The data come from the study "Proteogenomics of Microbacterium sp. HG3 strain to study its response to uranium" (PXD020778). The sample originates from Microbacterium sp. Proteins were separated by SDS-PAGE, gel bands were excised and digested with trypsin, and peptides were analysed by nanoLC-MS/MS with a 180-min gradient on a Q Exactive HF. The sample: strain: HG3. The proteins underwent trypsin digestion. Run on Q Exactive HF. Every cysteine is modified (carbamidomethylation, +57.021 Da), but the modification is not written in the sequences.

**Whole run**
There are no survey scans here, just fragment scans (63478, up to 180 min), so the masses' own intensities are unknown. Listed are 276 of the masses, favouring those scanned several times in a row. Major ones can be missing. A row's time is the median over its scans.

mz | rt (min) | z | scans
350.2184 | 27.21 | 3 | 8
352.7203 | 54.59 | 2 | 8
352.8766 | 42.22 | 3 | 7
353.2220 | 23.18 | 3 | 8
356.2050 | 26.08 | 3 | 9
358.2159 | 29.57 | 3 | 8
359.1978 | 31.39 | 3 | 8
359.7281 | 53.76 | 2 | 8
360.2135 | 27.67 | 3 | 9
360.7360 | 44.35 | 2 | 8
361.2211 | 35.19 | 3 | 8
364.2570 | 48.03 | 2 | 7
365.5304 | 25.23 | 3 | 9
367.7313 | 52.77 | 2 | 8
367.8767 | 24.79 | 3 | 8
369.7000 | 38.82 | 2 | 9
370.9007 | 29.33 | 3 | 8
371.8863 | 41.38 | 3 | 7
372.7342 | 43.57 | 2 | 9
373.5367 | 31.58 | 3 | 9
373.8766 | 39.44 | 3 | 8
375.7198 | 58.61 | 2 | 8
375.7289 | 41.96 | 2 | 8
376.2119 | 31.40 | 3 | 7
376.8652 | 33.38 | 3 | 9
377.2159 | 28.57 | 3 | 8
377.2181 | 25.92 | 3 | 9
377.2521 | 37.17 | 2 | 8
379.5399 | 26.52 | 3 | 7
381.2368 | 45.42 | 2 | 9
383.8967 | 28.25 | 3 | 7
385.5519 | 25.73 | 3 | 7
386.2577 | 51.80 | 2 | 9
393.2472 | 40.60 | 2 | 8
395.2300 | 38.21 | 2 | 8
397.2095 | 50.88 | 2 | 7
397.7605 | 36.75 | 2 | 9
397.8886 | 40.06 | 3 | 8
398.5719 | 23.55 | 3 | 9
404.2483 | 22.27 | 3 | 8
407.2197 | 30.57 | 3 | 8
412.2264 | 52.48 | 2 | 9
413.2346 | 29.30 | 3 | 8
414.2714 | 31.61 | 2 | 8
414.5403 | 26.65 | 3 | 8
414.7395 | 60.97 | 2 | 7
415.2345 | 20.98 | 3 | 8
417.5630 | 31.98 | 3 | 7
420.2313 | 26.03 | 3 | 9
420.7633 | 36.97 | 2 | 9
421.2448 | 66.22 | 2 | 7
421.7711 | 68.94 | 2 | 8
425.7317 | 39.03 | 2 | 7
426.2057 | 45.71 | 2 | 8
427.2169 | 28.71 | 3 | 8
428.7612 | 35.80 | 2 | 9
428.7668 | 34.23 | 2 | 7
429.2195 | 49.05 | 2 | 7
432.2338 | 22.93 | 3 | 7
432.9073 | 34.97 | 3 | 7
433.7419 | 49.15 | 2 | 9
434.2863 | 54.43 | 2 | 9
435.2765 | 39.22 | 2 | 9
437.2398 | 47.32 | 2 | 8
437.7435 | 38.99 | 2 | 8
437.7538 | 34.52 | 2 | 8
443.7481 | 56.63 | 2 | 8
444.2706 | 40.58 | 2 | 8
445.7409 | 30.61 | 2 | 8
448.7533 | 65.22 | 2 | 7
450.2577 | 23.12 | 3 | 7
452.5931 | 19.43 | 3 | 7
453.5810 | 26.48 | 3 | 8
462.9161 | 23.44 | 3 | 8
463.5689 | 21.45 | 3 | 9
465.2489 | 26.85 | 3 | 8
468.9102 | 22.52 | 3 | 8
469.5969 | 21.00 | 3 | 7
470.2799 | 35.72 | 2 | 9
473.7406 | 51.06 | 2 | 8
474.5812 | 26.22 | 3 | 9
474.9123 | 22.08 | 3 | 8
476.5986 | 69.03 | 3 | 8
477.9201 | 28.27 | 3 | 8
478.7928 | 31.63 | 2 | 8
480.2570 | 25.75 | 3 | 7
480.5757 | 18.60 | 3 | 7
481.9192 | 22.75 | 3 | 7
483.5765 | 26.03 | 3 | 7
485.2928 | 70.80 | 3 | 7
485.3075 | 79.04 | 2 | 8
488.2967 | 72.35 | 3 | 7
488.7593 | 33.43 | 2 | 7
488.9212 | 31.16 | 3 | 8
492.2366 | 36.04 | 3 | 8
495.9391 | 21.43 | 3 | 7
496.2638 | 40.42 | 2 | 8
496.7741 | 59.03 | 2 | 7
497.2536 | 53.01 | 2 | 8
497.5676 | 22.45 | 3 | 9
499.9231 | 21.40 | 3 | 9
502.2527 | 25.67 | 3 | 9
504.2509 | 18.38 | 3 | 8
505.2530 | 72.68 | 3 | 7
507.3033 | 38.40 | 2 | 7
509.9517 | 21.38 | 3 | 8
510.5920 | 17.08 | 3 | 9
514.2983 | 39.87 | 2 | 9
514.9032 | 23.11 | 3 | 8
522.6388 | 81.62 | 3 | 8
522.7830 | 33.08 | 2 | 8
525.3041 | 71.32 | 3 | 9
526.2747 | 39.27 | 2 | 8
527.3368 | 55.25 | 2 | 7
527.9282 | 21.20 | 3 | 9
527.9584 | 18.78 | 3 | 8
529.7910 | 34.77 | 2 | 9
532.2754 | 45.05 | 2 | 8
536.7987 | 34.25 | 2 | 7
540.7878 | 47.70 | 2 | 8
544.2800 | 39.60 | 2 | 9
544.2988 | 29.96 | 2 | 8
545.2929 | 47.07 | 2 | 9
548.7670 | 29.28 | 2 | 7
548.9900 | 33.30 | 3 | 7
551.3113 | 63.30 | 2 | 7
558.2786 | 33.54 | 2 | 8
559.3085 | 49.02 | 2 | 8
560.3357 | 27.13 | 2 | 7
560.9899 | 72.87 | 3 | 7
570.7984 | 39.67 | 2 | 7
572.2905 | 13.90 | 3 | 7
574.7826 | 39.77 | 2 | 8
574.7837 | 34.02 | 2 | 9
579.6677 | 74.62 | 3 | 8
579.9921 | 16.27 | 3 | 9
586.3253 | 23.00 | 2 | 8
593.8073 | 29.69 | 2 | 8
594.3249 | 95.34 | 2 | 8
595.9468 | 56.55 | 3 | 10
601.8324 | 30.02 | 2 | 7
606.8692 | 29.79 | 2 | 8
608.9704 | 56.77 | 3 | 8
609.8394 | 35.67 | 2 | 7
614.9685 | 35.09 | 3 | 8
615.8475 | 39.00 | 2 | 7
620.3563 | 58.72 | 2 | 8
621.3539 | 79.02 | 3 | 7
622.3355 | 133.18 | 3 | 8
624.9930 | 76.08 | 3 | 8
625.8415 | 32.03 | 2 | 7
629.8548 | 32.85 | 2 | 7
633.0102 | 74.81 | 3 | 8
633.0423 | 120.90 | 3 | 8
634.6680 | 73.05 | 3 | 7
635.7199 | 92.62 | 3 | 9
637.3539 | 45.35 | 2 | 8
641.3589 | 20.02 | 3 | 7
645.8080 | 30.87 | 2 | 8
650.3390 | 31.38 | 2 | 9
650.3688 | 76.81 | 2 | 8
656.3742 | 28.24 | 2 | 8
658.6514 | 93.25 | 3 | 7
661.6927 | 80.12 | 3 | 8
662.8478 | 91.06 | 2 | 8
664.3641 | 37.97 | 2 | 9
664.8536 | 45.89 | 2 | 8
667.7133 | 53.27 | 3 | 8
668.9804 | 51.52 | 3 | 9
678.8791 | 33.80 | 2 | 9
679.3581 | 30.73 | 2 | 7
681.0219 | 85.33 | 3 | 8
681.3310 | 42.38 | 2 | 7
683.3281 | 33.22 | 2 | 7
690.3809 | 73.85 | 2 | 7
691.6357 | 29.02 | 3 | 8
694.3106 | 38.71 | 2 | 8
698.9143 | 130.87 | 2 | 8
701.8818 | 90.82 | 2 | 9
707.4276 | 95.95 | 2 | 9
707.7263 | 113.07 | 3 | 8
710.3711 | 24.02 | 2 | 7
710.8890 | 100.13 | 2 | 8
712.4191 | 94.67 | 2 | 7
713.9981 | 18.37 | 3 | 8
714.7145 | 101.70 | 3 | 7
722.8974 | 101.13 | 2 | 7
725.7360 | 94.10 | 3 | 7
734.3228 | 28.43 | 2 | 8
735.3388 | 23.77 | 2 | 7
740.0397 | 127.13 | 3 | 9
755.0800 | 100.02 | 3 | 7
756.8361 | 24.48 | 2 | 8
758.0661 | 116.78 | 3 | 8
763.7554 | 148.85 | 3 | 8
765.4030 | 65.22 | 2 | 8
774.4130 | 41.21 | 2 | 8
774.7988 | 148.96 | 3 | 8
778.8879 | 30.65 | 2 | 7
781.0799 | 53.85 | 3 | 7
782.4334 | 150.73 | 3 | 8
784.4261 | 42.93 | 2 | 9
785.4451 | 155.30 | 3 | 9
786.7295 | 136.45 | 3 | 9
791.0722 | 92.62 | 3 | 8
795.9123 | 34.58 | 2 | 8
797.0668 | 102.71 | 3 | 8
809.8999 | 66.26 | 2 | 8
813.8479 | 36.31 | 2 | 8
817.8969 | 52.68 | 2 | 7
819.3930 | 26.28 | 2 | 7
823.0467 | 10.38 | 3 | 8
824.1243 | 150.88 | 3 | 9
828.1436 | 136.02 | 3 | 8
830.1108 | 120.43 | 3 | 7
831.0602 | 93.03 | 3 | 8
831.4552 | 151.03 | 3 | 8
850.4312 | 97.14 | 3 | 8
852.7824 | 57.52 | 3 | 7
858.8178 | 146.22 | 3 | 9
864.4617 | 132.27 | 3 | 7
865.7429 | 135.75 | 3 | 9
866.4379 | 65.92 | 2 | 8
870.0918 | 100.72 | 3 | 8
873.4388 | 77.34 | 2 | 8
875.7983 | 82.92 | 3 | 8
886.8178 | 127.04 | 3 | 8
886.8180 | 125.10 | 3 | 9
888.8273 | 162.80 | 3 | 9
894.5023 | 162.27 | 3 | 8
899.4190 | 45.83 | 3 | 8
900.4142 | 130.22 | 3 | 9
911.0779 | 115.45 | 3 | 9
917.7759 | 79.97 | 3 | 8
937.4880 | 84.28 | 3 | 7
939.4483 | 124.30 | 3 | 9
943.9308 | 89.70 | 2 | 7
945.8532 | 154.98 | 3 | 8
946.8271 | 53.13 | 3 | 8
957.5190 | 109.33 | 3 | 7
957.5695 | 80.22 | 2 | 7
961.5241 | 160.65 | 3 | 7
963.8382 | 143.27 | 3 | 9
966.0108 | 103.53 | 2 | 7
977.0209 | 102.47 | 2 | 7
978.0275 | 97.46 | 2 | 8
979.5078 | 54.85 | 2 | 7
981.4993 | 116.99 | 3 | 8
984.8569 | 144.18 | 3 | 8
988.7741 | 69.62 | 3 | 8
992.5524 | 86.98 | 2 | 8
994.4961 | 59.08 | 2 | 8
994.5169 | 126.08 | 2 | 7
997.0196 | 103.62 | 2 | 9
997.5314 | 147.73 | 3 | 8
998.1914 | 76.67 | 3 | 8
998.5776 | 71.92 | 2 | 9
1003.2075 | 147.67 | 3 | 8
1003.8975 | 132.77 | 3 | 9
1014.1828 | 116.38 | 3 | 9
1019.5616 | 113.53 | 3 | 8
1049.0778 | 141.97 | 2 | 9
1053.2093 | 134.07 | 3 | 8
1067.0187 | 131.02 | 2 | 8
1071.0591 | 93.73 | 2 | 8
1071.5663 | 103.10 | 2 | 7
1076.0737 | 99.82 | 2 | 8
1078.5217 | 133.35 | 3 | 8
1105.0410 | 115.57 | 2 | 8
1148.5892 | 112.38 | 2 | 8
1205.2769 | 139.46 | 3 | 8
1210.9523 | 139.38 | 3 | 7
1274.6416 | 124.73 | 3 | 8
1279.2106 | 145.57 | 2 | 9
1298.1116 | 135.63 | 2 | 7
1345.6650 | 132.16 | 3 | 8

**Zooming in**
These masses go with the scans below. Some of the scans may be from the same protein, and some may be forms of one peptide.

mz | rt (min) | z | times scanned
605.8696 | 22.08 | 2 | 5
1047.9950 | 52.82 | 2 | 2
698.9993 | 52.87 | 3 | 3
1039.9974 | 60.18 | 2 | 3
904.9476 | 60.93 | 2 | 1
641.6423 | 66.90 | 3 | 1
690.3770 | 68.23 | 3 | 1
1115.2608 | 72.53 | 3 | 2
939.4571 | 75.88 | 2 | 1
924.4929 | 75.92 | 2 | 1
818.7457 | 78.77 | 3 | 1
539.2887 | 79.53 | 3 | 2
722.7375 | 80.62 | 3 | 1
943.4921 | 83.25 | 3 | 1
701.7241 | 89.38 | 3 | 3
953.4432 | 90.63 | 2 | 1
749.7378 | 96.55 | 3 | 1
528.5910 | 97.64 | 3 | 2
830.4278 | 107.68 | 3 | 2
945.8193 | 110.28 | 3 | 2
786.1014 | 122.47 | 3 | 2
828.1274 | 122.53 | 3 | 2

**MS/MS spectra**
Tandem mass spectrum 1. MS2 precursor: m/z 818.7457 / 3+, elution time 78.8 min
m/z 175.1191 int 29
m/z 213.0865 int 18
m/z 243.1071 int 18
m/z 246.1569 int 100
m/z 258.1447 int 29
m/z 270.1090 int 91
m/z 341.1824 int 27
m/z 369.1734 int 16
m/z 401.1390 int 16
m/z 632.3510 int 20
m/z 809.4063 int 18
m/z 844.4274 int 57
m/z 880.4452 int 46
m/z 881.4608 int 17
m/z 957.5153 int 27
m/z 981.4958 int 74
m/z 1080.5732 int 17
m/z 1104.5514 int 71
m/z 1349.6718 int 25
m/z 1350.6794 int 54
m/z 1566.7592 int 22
Peak annotations:
175.1191 → y1
246.1569 → y2
880.4452 → y8
981.4958 → y9
1080.5732 → y10
1349.6718 → y13
632.3510 → b5
844.4274 → b7
957.5153 → b8
1104.5514 → b9
213.0865 → internal PD
258.1447 → internal VTG
270.1090 → internal PGD
1350.6794 → y13 13C
Proposed peptides:
1. RVQFTPDLM(ox)PGDVTGSLVYDAR with an M+1 precursor (probable, 90%)

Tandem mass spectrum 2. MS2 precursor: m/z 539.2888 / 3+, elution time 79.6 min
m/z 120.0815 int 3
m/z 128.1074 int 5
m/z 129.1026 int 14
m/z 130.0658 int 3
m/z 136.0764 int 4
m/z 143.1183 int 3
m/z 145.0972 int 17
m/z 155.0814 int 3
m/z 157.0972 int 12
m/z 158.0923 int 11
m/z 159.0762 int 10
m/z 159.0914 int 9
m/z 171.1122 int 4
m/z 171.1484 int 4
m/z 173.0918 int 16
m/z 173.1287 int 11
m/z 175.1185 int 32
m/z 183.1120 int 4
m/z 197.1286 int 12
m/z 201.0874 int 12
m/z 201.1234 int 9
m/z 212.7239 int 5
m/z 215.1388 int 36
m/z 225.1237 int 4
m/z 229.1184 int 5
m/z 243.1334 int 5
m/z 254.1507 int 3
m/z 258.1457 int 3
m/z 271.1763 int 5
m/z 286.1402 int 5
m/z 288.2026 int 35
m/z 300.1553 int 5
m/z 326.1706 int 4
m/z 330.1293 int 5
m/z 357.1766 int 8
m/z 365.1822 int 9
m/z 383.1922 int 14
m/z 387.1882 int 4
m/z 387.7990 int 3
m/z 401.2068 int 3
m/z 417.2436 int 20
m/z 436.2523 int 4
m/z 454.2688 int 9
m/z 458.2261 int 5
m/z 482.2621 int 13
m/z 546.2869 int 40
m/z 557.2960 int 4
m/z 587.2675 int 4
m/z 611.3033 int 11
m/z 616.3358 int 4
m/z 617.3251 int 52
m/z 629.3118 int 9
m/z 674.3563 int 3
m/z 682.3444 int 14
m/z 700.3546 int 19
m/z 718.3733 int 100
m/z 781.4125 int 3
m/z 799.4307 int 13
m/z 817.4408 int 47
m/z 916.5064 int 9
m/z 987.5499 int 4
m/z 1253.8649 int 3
Peak annotations:
175.1185 → y1
288.2026 → y2
417.2436 → y3
546.2869 → y4
617.3251 → y5
718.3733 → y6
817.4408 → y7
916.5064 → y8
987.5499 → y9
243.1334 → b2
401.2068 → b4
629.3118 → b6
700.3546 → b7
158.0923 → y1-NH3
271.1763 → y2-NH3
225.1237 → b2-H2O
326.1706 → b3-H2O
383.1922 → b4-H2O
482.2621 → b5-H2O
611.3033 → b6-H2O
682.3444 → b7-H2O
781.4125 → b8-H2O
215.1388 → a2
129.1026 → internal GV-CO
143.1183 → internal AV-CO
145.0972 → internal TA-CO
155.0814 → internal TA-H2O
157.0972 → internal GV
159.0762 → internal TG
171.1122 → internal AV
173.0918 → internal TA
173.1287 → internal VT-CO
183.1120 → internal VT-H2O
201.0874 → internal EA
201.1234 → internal VT
229.1184 → internal VE
258.1457 → internal TGV
286.1402 → internal GVE
300.1553 → internal VEA
330.1293 → internal AEE
357.1766 → internal GVEA
387.1882 → internal TGVE
Proposed peptides:
1. ELTGVEAVVTAEEIR (confident, 99%)

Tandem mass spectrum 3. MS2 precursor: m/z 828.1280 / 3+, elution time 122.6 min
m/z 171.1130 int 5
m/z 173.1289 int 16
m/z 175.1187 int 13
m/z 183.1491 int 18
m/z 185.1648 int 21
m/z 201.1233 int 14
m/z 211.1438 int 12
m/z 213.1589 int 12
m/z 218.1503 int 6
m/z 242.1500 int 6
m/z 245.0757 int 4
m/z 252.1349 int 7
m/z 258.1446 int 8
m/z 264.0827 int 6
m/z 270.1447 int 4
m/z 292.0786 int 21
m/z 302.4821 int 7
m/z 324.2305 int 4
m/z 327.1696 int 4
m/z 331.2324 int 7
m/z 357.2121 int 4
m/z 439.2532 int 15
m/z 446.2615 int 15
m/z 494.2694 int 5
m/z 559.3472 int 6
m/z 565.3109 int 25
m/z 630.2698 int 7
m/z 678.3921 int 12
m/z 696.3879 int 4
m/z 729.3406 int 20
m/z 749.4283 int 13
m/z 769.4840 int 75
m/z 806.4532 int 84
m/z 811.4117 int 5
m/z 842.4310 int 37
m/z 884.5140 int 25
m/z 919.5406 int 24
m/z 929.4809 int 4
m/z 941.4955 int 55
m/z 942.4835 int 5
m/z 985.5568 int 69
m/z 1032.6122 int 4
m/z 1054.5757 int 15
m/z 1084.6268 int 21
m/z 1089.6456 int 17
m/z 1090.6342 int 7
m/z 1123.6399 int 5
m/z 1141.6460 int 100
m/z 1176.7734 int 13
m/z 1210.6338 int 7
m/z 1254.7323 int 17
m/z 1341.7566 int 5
Peak annotations:
218.1503 → y2
331.2324 → y3
446.2615 → y4
559.3472 → y5
769.4840 → y7
884.5140 → y8
985.5568 → y9
1084.6268 → y10
1141.6460 → y11
1254.7323 → y12
1341.7566 → y13
213.1589 → b2
842.4310 → b8
941.4955 → b9
1054.5757 → b10
201.1233 → y2-NH3
1123.6399 → y11-H2O
324.2305 → b3-NH3
439.2532 → b4-NH3
1210.6338 → b12-H2O
185.1648 → a2
171.1130 → internal LG
183.1491 → internal PL-CO
211.1438 → internal PL
245.0757 → internal DE
258.1446 → internal SLG
357.2121 → internal SLGV
Proposed peptides:
1. LVKDAADEVLSSLGVTDPLLDLAK (confident, 99%)

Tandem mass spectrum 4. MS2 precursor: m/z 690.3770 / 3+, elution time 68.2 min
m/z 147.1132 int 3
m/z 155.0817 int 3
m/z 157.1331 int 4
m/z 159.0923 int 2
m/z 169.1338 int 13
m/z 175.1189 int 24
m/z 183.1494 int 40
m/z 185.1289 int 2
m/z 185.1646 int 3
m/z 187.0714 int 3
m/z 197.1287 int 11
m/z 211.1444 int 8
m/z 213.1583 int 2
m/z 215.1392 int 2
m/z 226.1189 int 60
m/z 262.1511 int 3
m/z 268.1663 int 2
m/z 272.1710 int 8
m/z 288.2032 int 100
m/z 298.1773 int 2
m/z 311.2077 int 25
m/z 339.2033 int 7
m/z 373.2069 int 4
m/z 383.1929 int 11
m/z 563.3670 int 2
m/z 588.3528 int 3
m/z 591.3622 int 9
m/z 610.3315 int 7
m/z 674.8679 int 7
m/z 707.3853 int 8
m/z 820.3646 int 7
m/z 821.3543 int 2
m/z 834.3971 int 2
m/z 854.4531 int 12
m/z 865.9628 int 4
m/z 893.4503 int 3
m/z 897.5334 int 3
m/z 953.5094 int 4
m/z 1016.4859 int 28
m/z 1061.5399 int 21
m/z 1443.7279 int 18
Peak annotations:
175.1189 → y1
288.2032 → y2
897.5334 → y8
674.8679 → y13(2+)
865.9628 → y17(2+)
226.1189 → b3
339.2033 → b4
588.3528 → b7-H2O
311.2077 → a4
155.0817 → internal GP
183.1494 → internal PL-CO
187.0714 → internal AD
211.1444 → internal PL
268.1663 → internal GPL
383.1929 → internal PLGD
610.3315 → internal PADGRL
Proposed peptides:
1. AGPLPLGDPAPADGRLPADLR (probable, 90%)

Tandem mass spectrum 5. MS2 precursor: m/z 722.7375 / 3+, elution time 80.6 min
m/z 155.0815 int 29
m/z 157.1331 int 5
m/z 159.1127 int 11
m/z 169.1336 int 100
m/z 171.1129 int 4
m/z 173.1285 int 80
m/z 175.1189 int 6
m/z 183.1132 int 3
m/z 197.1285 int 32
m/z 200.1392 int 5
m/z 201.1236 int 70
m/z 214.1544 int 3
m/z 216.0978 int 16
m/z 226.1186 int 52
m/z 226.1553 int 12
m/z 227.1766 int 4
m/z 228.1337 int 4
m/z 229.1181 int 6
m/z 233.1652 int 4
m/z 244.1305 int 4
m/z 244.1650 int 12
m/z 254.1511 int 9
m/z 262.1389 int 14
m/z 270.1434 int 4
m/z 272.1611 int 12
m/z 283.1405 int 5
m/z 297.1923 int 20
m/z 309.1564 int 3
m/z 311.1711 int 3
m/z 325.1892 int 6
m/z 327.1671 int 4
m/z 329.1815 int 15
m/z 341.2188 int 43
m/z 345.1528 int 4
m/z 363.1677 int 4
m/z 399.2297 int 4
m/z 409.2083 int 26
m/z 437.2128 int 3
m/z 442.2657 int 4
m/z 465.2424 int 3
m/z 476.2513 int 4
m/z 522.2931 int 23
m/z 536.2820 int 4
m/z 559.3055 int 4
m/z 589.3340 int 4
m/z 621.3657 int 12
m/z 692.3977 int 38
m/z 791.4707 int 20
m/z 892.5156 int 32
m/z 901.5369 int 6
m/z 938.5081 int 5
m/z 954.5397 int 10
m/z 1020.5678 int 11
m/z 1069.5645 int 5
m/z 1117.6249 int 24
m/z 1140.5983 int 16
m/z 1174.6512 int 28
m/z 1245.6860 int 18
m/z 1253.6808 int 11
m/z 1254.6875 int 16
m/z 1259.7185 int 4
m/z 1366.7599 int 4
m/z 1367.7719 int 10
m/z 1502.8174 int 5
Peak annotations:
244.1650 → y2
341.2188 → y3
171.1129 → y3(2+)
442.2657 → y4
954.5397 → y8
1069.5645 → y9
1140.5983 → y10
1253.6808 → y11
1366.7599 → y12
226.1186 → b3
325.1892 → b4
226.1553 → y2-H2O
297.1923 → a4
1254.6875 → y11 13C
Proposed peptides:
1. AGPVFTNILLADEINRTPPK (confident, 99%)
Probably co-isolated: SLAGPQTVAVIFDK/2 at m/z 723.40, with b2 201.1236, y2 262.1389, b3 272.1611, b4 329.1815, y3 409.2083, y4 522.2931, y6 692.3977, y7 791.4707, y8 892.5156, y9 1020.5678, y10 1117.6249, y11 1174.6512, y12 1245.6860

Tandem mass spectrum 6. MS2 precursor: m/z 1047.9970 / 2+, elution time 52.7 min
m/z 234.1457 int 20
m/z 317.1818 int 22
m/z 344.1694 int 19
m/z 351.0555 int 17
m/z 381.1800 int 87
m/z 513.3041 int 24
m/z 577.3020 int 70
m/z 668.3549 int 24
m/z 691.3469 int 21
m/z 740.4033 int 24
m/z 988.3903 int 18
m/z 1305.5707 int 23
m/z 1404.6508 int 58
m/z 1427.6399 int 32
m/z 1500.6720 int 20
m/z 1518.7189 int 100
Peak annotations:
234.1457 → y2
381.1800 → y3
577.3020 → y5
691.3469 → y6
1427.6399 → y12
668.3549 → b6
1305.5707 → b11
1404.6508 → b12
317.1818 → y3-CH4SO
513.3041 → y5-CH4SO
1500.6720 → b13-H2O
Proposed peptides:
1. LNFGVHSEEYEVNPVM(ox)SK (probable, 90%)

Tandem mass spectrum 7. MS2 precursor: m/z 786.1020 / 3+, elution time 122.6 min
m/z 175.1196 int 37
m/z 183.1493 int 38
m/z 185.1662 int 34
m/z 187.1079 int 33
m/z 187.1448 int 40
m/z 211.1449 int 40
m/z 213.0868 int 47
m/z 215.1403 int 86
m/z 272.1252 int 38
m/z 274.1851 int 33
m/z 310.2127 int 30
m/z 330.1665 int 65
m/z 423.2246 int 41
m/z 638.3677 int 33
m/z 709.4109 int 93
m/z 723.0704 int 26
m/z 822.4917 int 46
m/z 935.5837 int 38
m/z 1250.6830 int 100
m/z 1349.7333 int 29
Peak annotations:
175.1196 → y1
638.3677 → y6
709.4109 → y7
822.4917 → y8
935.5837 → y9
1250.6830 → y12
1349.7333 → y13
215.1403 → b2
330.1665 → b3
187.1448 → a2
183.1493 → internal PL-CO
211.1449 → internal PL
213.0868 → internal PD
272.1252 → internal DVG
310.2127 → internal PLV
423.2246 → internal PDPL
Proposed peptides:
1. LTDVGVPDPLVDAELLAGHVLGR (probable, 90%)

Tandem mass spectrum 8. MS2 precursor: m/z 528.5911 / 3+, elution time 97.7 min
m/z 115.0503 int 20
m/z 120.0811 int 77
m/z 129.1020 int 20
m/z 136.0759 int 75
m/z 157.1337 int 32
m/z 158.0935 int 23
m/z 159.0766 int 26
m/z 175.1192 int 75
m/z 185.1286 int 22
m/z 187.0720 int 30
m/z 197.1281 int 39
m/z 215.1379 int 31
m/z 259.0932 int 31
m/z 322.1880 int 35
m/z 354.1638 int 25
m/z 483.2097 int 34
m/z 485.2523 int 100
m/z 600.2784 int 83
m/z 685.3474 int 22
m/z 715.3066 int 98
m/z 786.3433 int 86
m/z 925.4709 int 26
Peak annotations:
175.1192 → y1
322.1880 → y2
485.2523 → y3
600.2784 → y4
715.3066 → y5
786.3433 → y6
685.3474 → b6
158.0935 → y1-NH3
354.1638 → b3-H2O
483.2097 → b4-H2O
215.1379 → a2
157.1337 → internal LA-CO
159.0766 → internal AD-CO
185.1286 → internal LA
187.0720 → internal AD
259.0932 → internal EE
120.0811 → immonium F
136.0759 → immonium Y
Proposed peptides:
1. ELEELALADDYFR (confident, 99%)

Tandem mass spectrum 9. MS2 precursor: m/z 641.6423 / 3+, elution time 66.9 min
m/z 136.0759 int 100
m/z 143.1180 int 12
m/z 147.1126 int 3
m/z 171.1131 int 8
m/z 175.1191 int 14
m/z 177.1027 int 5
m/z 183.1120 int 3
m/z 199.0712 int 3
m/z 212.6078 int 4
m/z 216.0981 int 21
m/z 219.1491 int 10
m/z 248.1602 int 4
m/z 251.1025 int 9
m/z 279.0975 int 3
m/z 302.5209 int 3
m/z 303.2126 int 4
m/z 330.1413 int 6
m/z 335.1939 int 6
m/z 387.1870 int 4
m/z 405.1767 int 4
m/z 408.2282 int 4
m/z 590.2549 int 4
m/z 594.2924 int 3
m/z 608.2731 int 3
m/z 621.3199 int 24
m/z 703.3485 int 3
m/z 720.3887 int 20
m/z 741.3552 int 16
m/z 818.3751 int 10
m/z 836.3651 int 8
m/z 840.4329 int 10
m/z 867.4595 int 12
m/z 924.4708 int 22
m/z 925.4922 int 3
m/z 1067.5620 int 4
Peak annotations:
147.1126 → y1
248.1602 → y2
335.1939 → y3
621.3199 → y6
720.3887 → y7
867.4595 → y8
924.4708 → y9
608.2731 → b6
836.3651 → b8
590.2549 → b6-H2O
703.3485 → b7-H2O
818.3751 → b8-H2O
143.1180 → internal GL-CO
171.1131 → internal GL
216.0981 → internal NT
251.1025 → internal DY-CO
279.0975 → internal DY
387.1870 → internal TGLD
136.0759 → immonium Y
Proposed peptides:
1. QTGYTGLDYGFVNTASTK (confident, 99%)

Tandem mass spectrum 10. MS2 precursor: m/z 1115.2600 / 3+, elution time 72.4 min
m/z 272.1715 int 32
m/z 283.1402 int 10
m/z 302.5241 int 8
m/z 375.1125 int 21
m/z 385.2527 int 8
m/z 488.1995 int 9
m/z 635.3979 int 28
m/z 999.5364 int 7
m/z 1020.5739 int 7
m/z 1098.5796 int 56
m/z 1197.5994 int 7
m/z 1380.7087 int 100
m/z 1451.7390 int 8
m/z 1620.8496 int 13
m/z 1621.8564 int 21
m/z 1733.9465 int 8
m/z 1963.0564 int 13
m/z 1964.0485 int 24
Peak annotations:
272.1715 → y2
385.2527 → y3
635.3979 → y5
1098.5796 → y9
1380.7087 → y12
375.1125 → b4
488.1995 → b5
1197.5994 → b11
1620.8496 → b16
1733.9465 → b17
1963.0564 → b19
283.1402 → internal QPG
1621.8564 → b16 13C
1964.0485 → b19 13C
Proposed peptides:
1. DSGDILLERPTPGVAVLTQPGQPNHDLHLPR with an M+1 precursor (probable, 90%)

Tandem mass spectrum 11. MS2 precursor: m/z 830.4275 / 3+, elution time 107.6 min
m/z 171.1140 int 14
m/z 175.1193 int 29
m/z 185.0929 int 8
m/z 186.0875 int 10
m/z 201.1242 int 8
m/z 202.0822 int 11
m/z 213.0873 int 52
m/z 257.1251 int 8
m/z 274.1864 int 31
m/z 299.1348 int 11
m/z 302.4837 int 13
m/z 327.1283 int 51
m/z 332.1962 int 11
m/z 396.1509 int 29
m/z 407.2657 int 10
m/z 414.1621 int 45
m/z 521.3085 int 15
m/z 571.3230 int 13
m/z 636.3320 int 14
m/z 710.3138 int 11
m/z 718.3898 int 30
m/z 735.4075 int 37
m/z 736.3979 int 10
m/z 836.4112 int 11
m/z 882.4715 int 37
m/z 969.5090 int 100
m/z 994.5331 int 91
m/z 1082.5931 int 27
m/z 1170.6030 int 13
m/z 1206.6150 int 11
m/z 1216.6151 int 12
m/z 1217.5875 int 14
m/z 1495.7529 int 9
Peak annotations:
407.2657 → y3
521.3085 → y4
636.3320 → y5
735.4075 → y6
882.4715 → y7
969.5090 → y8
1082.5931 → y9
1495.7529 → y13
571.3230 → b6
718.3898 → b7
994.5331 → b9
1206.6150 → b11
185.0929 → internal PD-CO
186.0875 → internal GQ
201.1242 → internal SL
202.0822 → internal NS
213.0873 → internal PD
257.1251 → internal GQA
327.1283 → internal PDN
332.1962 → internal AFL
414.1621 → internal PDNS
Proposed peptides:
1. KSVGQAFLYPDNSLSFVDNFLK (confident, 99%)

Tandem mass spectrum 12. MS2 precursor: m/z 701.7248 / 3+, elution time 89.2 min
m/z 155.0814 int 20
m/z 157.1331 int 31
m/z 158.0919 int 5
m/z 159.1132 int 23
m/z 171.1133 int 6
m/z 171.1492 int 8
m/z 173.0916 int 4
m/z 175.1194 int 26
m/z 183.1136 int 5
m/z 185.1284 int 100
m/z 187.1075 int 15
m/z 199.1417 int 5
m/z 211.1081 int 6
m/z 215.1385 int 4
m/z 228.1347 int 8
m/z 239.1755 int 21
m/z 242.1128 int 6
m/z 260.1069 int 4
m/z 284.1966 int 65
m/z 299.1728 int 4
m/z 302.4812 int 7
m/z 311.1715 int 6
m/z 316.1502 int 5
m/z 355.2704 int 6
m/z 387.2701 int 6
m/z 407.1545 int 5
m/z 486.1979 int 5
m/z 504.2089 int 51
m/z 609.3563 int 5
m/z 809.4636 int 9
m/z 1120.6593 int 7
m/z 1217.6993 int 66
Peak annotations:
175.1194 → y1
387.2701 → y3
809.4636 → y7
1120.6593 → y10
1217.6993 → y11
609.3563 → y11(2+)
185.1284 → b2
284.1966 → b3
158.0919 → y1-NH3
157.1331 → a2
155.0814 → internal PG
171.1133 → internal AV
215.1385 → internal TL
242.1128 → internal PGS
407.1545 → internal GSFD
504.2089 → internal PGSFD
Proposed peptides:
1. IAVVPGSFDPPTLGHLDVIR (probable, 90%)

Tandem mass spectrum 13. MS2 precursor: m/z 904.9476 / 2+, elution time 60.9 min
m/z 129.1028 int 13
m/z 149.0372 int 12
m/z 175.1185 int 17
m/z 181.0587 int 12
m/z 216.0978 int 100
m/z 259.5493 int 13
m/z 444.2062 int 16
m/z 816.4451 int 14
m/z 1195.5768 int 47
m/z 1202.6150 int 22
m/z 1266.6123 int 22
Peak annotations:
175.1185 → y1
816.4451 → y7
1195.5768 → y10
1266.6123 → y11
216.0978 → b2
444.2062 → b4
1202.6150 → y11-CH4SO
Proposed peptides:
1. SQIDVAYESPM(ox)AIVNR (probable, 90%)

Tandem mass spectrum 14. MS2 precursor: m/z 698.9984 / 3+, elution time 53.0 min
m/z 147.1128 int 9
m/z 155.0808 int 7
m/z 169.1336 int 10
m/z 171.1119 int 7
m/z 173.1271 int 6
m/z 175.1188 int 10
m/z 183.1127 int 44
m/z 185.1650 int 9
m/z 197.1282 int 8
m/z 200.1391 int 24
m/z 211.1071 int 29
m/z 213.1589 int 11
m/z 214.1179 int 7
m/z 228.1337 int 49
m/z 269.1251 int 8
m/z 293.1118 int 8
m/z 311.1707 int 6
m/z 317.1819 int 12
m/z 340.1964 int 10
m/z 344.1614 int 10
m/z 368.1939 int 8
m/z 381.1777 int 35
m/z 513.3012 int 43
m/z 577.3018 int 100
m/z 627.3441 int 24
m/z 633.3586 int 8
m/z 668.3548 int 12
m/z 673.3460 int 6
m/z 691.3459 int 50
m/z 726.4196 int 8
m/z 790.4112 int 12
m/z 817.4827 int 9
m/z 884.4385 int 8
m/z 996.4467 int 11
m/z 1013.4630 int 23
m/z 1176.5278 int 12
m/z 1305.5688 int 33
The same neutral mass as scan 6, at another charge and at about the same time. Recurring here: scan 6's b6, b11, y3, y5 and y6.
Peak annotations:
147.1128 → y1
381.1777 → y3
577.3018 → y5
691.3459 → y6
790.4112 → y7
228.1337 → b2
668.3548 → b6
884.4385 → b8
1013.4630 → b9
1176.5278 → b10
1305.5688 → b11
317.1819 → y3-CH4SO
513.3012 → y5-CH4SO
627.3441 → y6-CH4SO
211.1071 → b2-NH3
996.4467 → b9-NH3
200.1391 → a2
169.1336 → internal PV-CO
197.1282 → internal PV
214.1179 → internal VN
293.1118 → internal EY
311.1707 → internal VNP
344.1614 → internal PVM(ox)
Proposed peptides:
1. LNFGVHSEEYEVNPVM(ox)SK (confident, 99%)

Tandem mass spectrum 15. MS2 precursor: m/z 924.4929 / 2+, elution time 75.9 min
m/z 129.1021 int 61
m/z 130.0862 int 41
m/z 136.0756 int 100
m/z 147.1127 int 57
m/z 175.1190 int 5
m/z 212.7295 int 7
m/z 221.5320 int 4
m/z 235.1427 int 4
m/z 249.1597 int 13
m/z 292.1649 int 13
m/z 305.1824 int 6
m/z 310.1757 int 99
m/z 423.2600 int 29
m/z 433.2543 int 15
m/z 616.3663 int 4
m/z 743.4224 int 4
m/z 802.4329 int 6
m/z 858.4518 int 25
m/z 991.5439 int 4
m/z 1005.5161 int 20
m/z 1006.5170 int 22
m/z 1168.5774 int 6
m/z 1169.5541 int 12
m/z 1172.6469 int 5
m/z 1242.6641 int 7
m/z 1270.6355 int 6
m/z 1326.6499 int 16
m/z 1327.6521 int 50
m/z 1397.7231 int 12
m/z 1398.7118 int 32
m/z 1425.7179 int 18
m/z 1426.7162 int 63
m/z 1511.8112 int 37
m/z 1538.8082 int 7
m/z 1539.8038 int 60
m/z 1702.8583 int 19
Peak annotations:
147.1127 → y1
310.1757 → y2
423.2600 → y3
433.2543 → b3
743.4224 → b6
858.4518 → b7
1005.5161 → b8
1168.5774 → b9
1326.6499 → b11
1425.7179 → b12
1538.8082 → b13
129.1021 → y1-H2O
130.0862 → y1-NH3
292.1649 → y2-H2O
1397.7231 → y12-H2O
1398.7118 → y12-NH3
136.0756 → immonium Y
1006.5170 → b8 13C
Proposed peptides:
1. RLYPNVDFYTGVIYK (confident, 99%)

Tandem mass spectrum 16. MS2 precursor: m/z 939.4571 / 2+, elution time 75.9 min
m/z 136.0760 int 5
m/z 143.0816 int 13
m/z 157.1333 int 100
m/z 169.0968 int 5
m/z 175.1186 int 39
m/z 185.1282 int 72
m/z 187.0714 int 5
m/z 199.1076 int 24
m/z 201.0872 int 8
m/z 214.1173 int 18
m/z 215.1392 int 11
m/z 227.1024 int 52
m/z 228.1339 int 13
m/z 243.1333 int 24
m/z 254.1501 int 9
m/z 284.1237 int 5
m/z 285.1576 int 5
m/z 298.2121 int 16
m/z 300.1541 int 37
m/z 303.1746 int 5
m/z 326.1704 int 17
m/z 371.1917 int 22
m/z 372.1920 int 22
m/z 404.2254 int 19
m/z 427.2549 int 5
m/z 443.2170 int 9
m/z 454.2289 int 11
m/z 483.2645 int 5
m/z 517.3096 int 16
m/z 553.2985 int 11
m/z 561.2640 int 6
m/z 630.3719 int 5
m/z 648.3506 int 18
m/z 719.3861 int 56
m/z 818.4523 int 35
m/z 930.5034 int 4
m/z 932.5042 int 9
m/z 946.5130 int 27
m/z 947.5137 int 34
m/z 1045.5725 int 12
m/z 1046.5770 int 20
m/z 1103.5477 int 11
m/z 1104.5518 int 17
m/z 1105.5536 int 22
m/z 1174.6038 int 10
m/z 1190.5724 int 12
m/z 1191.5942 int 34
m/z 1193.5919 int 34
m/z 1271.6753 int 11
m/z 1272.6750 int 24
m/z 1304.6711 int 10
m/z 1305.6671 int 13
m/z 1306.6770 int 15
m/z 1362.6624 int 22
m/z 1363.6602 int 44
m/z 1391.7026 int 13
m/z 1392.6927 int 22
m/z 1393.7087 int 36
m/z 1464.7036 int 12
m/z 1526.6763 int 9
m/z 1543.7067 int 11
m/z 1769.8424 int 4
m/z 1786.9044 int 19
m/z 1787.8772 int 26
Peak annotations:
561.2640 → y5
1362.6624 → y12
143.0816 → b2
214.1173 → b3
285.1576 → b4
1787.8772 → y17-H2O
1363.6602 → y12 13C
Proposed peptides:
1. AAAAETPTDIFEVAGERE with an M+1 precursor (possible, 40%)

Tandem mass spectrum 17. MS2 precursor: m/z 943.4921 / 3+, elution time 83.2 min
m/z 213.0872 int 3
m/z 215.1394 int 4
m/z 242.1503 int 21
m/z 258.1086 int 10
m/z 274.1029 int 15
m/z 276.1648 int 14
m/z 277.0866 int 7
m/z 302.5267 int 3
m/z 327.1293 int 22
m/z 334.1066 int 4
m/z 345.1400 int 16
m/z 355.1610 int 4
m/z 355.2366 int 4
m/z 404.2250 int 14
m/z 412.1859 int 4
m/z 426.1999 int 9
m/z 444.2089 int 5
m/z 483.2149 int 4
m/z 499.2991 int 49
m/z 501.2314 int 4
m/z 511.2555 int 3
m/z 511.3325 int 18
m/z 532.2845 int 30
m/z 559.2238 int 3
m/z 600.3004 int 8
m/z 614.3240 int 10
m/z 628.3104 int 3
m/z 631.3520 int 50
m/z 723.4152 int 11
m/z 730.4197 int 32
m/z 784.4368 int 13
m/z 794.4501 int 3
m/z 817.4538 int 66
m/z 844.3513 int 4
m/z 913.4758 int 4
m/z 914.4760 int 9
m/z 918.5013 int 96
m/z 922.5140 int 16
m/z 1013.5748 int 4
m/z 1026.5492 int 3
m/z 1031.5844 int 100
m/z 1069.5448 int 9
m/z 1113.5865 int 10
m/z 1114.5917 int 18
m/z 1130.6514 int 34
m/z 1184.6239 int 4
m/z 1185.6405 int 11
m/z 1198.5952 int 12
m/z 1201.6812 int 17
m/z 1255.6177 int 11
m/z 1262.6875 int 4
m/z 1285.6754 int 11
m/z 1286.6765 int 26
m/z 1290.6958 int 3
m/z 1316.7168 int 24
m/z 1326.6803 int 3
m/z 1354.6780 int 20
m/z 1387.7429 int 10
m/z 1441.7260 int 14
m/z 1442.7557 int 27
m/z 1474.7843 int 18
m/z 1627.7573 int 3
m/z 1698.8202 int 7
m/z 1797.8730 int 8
Peak annotations:
276.1648 → y2
404.2250 → y3
532.2845 → y4
631.3520 → y5
730.4197 → y6
817.4538 → y7
918.5013 → y8
1031.5844 → y9
1130.6514 → y10
1201.6812 → y11
1316.7168 → y12
1387.7429 → y13
1474.7843 → y14
242.1503 → b2
355.2366 → b3
511.3325 → b4
723.4152 → b6
794.4501 → b7
922.5140 → b8
1069.5448 → b9
1198.5952 → b10
1255.6177 → b11
628.3104 → b11(2+)
1354.6780 → b12
1441.7260 → b13
1627.7573 → b15
1698.8202 → b16
1797.8730 → b17
614.3240 → y5-NH3
1013.5748 → y9-H2O
1326.6803 → a12
213.0872 → internal PD
215.1394 → internal LT
274.1029 → internal SAD
277.0866 → internal M(ox)E
334.1066 → internal M(ox)EG
412.1859 → internal PDAQ
Proposed peptides:
1. LQLRPDAQM(ox)EGVSADAVLTSVVQQTR (confident, 99%)
Probably co-isolated: DAASVGVTASLEGIDPAGVR/2 at m/z 942.99, with b3 258.1086, b4 345.1400, b5 444.2089, y5 499.2991, b6 501.2314, b7 600.3004, y9 913.4758, y11 1113.5865, y12 1184.6239, y13 1285.6754

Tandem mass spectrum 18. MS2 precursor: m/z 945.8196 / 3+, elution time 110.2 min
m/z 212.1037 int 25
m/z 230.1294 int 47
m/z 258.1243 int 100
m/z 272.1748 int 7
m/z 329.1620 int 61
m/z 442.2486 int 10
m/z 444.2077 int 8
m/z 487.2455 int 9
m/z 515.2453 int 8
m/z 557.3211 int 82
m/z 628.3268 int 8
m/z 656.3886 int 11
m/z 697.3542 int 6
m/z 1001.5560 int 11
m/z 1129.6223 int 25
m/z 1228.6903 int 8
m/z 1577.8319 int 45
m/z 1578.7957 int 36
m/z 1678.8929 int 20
Peak annotations:
557.3211 → y4
656.3886 → y5
1001.5560 → y8
1129.6223 → y9
1228.6903 → y10
1577.8319 → y13
1678.8929 → y14
258.1243 → b2
329.1620 → b3
515.2453 → b4
628.3268 → b5
442.2486 → y7-NH3(2+)
230.1294 → a2
487.2455 → a4
444.2077 → internal WAW
Proposed peptides:
1. AWAWLNASSAVTPDHVQTMLVPVWR (probable, 90%)

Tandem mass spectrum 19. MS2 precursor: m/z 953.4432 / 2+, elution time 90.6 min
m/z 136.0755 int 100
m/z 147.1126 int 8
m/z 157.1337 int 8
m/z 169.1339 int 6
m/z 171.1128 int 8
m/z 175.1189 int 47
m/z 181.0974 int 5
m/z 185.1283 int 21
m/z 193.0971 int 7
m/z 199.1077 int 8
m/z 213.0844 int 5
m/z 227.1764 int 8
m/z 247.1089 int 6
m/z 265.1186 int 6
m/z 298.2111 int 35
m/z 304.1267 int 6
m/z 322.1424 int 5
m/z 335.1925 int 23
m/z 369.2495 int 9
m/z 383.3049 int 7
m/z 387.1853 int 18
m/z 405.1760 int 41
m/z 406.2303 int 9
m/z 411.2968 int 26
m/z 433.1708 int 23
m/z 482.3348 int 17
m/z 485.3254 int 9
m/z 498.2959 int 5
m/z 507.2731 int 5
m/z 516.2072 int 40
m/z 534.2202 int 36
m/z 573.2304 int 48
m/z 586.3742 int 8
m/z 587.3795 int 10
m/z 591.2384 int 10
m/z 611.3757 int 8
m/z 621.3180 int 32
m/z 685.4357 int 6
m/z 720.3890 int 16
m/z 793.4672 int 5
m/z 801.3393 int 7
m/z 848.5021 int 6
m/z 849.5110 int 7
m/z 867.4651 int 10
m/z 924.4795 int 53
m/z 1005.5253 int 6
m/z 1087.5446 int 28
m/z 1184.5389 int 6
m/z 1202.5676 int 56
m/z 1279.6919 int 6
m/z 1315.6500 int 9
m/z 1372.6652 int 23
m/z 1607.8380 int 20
Relative to scan 9, this peptide measures about 17.03 Da lighter. Shared peaks include scan 9's y1, y3, y6, y7, y8 and y9. Shifted by that mass: that scan's b6 to 591.2384.
Peak annotations:
147.1126 → y1
335.1925 → y3
406.2303 → y4
507.2731 → y5
621.3180 → y6
720.3890 → y7
867.4651 → y8
924.4795 → y9
1087.5446 → y10
1202.5676 → y11
1315.6500 → y12
1372.6652 → y13
213.0844 → b2
433.1708 → b4
534.2202 → b5
591.2384 → b6
1184.5389 → y11-H2O
516.2072 → b5-H2O
573.2304 → b6-H2O
801.3393 → b8-H2O
405.1760 → a4
171.1128 → internal GL
247.1089 → internal YT-H2O
265.1186 → internal YT
387.1853 → internal TGLD
136.0755 → immonium Y
Proposed peptides:
1. (pyro)-QTGYTGLDYGFVNTASTK (confident, 99%)

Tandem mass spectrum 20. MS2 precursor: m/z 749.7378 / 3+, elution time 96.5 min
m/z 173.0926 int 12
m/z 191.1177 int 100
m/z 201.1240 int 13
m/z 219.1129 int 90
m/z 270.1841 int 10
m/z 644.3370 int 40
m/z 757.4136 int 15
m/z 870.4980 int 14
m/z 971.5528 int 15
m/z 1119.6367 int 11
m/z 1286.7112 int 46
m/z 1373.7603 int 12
Peak annotations:
644.3370 → y5
757.4136 → y6
870.4980 → y7
971.5528 → y8
1286.7112 → y11
219.1129 → b2
191.1177 → a2
201.1240 → internal IS
Proposed peptides:
1. AFVGLTGDISPAFTLLPRDEK (probable, 90%)

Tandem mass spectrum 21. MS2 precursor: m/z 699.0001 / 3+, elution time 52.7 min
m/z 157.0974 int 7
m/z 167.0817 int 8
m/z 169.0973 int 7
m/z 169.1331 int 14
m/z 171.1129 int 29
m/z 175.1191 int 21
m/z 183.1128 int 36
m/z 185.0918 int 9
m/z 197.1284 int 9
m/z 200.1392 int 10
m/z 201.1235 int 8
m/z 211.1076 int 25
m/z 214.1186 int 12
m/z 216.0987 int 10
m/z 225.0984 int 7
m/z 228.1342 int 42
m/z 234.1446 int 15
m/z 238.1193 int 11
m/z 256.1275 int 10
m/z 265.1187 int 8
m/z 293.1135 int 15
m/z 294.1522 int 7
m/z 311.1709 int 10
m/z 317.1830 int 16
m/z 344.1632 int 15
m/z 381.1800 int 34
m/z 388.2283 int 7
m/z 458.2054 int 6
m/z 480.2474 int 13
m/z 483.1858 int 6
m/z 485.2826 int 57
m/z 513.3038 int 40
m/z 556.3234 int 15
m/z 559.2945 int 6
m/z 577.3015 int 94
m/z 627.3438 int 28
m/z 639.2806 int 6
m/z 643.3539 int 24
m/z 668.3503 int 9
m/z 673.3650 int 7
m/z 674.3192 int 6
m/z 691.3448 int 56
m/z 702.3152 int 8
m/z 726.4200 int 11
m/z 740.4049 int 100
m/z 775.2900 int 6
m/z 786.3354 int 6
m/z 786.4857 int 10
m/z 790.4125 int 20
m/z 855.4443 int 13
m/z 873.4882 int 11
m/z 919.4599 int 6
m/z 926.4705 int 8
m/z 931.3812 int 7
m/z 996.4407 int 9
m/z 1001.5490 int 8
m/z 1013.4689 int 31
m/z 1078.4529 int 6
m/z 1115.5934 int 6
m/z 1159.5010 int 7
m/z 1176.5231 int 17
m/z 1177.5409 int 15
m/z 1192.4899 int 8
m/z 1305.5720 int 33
Same neutral mass as scan 6, at another charge and at about the same time. Recurring here: that scan's b6, b11, y2, y3, y5 and y6.
Peak annotations:
234.1446 → y2
381.1800 → y3
480.2474 → y4
577.3015 → y5
691.3448 → y6
790.4125 → y7
919.4599 → y8
228.1342 → b2
668.3503 → b6
1013.4689 → b9
1176.5231 → b10
1305.5720 → b11
317.1830 → y3-CH4SO
513.3038 → y5-CH4SO
559.2945 → y5-H2O
627.3438 → y6-CH4SO
674.3192 → y6-NH3
211.1076 → b2-NH3
996.4407 → b9-NH3
1159.5010 → b10-NH3
200.1392 → a2
311.1709 → internal VNP
344.1632 → internal PVM(ox)
458.2054 → internal NPVM(ox)
483.1858 → internal HSEE
Proposed peptides:
1. LNFGVHSEEYEVNPVM(ox)SK (confident, 99%)

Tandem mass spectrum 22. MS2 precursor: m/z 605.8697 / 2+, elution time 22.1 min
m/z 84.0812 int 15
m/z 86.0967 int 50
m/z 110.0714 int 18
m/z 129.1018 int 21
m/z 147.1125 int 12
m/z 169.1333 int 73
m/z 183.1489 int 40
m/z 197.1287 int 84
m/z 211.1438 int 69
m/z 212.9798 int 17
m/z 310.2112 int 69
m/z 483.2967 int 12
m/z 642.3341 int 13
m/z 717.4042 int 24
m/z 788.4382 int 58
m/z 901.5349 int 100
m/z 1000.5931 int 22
Peak annotations:
147.1125 → y1
483.2967 → y4
717.4042 → y6
788.4382 → y7
901.5349 → y8
1000.5931 → y9
211.1438 → b2
310.2112 → b3
129.1018 → y1-H2O
183.1489 → a2
169.1333 → internal PV-CO
197.1287 → internal PV
84.0812 → immonium K-NH3
86.0967 → immonium L/I
110.0714 → immonium H
Proposed peptides:
1. LPVIAAYAHKK (confident, 99%)

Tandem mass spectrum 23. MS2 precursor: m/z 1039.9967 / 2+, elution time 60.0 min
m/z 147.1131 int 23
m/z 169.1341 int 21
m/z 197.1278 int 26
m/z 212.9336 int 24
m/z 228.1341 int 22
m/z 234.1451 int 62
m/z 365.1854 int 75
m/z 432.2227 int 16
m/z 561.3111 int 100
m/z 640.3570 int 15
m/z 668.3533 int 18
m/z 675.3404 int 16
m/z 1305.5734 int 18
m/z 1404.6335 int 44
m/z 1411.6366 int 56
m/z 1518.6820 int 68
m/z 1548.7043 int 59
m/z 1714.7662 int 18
Against scan 14, this peptide measures about 15.99 Da lighter. The peaks in common include scan 14's b2, b6, b11 and y1. Moved by the same mass: scan 14's y3 to 365.1854, y5 to 561.3111, y6 to 675.3404.
Peak annotations:
147.1131 → y1
234.1451 → y2
365.1854 → y3
561.3111 → y5
675.3404 → y6
1411.6366 → y12
1548.7043 → y13
228.1341 → b2
432.2227 → b4
668.3533 → b6
1305.5734 → b11
1404.6335 → b12
1518.6820 → b13
640.3570 → a6
169.1341 → internal PV-CO
197.1278 → internal PV
Proposed peptides:
1. LNFGVHSEEYEVNPVMSK (confident, 99%)

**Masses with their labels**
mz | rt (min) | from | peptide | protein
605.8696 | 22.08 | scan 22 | LPVIAAYAHKK | Citrate synthase (A0AAJ5V9N1)
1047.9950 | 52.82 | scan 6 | LNFGVHSEEYEVNPVM(ox)SK | Citrate synthase (A0AAJ5V9N1)
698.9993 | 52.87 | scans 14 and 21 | LNFGVHSEEYEVNPVM(ox)SK | Citrate synthase (A0AAJ5V9N1)
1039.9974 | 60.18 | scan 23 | LNFGVHSEEYEVNPVMSK | Citrate synthase (A0AAJ5V9N1)
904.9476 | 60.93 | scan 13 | SQIDVAYESPM(ox)AIVNR | coaD
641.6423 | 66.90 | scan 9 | QTGYTGLDYGFVNTASTK | Citrate synthase (A0AAJ5V9N1)
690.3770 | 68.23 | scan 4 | AGPLPLGDPAPADGRLPADLR | -
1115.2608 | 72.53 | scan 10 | DSGDILLERPTPGVAVLTQPGQPNHDLHLPR with an M+1 precursor | -
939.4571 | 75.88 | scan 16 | AAAAETPTDIFEVAGERE with an M+1 precursor (only a guess) | -
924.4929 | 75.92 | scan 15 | RLYPNVDFYTGVIYK | Citrate synthase (A0AAJ5V9N1)
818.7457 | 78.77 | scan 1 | RVQFTPDLM(ox)PGDVTGSLVYDAR with an M+1 precursor | MoxR family ATPase (A0AAD3X435)
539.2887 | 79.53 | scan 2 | ELTGVEAVVTAEEIR | MoxR family ATPase (A0AAD3X435)
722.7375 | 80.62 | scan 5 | AGPVFTNILLADEINRTPPK | MoxR family ATPase (A0AAD3X435)
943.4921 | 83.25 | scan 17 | LQLRPDAQM(ox)EGVSADAVLTSVVQQTR | MoxR family ATPase (A0AAD3X435)
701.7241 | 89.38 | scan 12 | IAVVPGSFDPPTLGHLDVIR | coaD
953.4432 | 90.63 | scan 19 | (pyro)-QTGYTGLDYGFVNTASTK | Citrate synthase (A0AAJ5V9N1)
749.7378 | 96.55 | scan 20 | AFVGLTGDISPAFTLLPRDEK | ABC transporter substrate-binding protein (A0ACD4B389)
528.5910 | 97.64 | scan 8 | ELEELALADDYFR | Citrate synthase (A0AAJ5V9N1)
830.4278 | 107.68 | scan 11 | KSVGQAFLYPDNSLSFVDNFLK | Citrate synthase (A0AAJ5V9N1)
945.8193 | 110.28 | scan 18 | AWAWLNASSAVTPDHVQTMLVPVWR | MoxR family ATPase (A0AAD3X435)
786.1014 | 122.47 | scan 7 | LTDVGVPDPLVDAELLAGHVLGR | -
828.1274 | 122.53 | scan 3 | LVKDAADEVLSSLGVTDPLLDLAK | Citrate synthase (A0AAJ5V9N1)

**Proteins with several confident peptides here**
- Scans 1, 2, 5, 17 and 18: 5 peptides of MoxR family ATPase (F6W70_05950, A0AAD3X435, Microbacterium maritypicum). These scans cover residues 75-96, 104-123, 204-218, 268-292 and 295-320 of its 323 residues.
- Scans 3, 6, 8, 9, 11, 14, 15, 19, 21, 22 and 23: 7 peptides of Citrate synthase (PWF71_11025, A0AAJ5V9N1, Microbacterium maritypicum). These scans cover residues 40-57, 172-221, 322-358 and 361-375 of its 429 residues.
- Scans 12 and 13: 2 peptides of Pantetheine-phosphate adenylyltransferase (coaD, A0ACD4B1J3, Microbacterium maritypicum). These scans cover residues 5-24 and 97-112 of its 165 residues.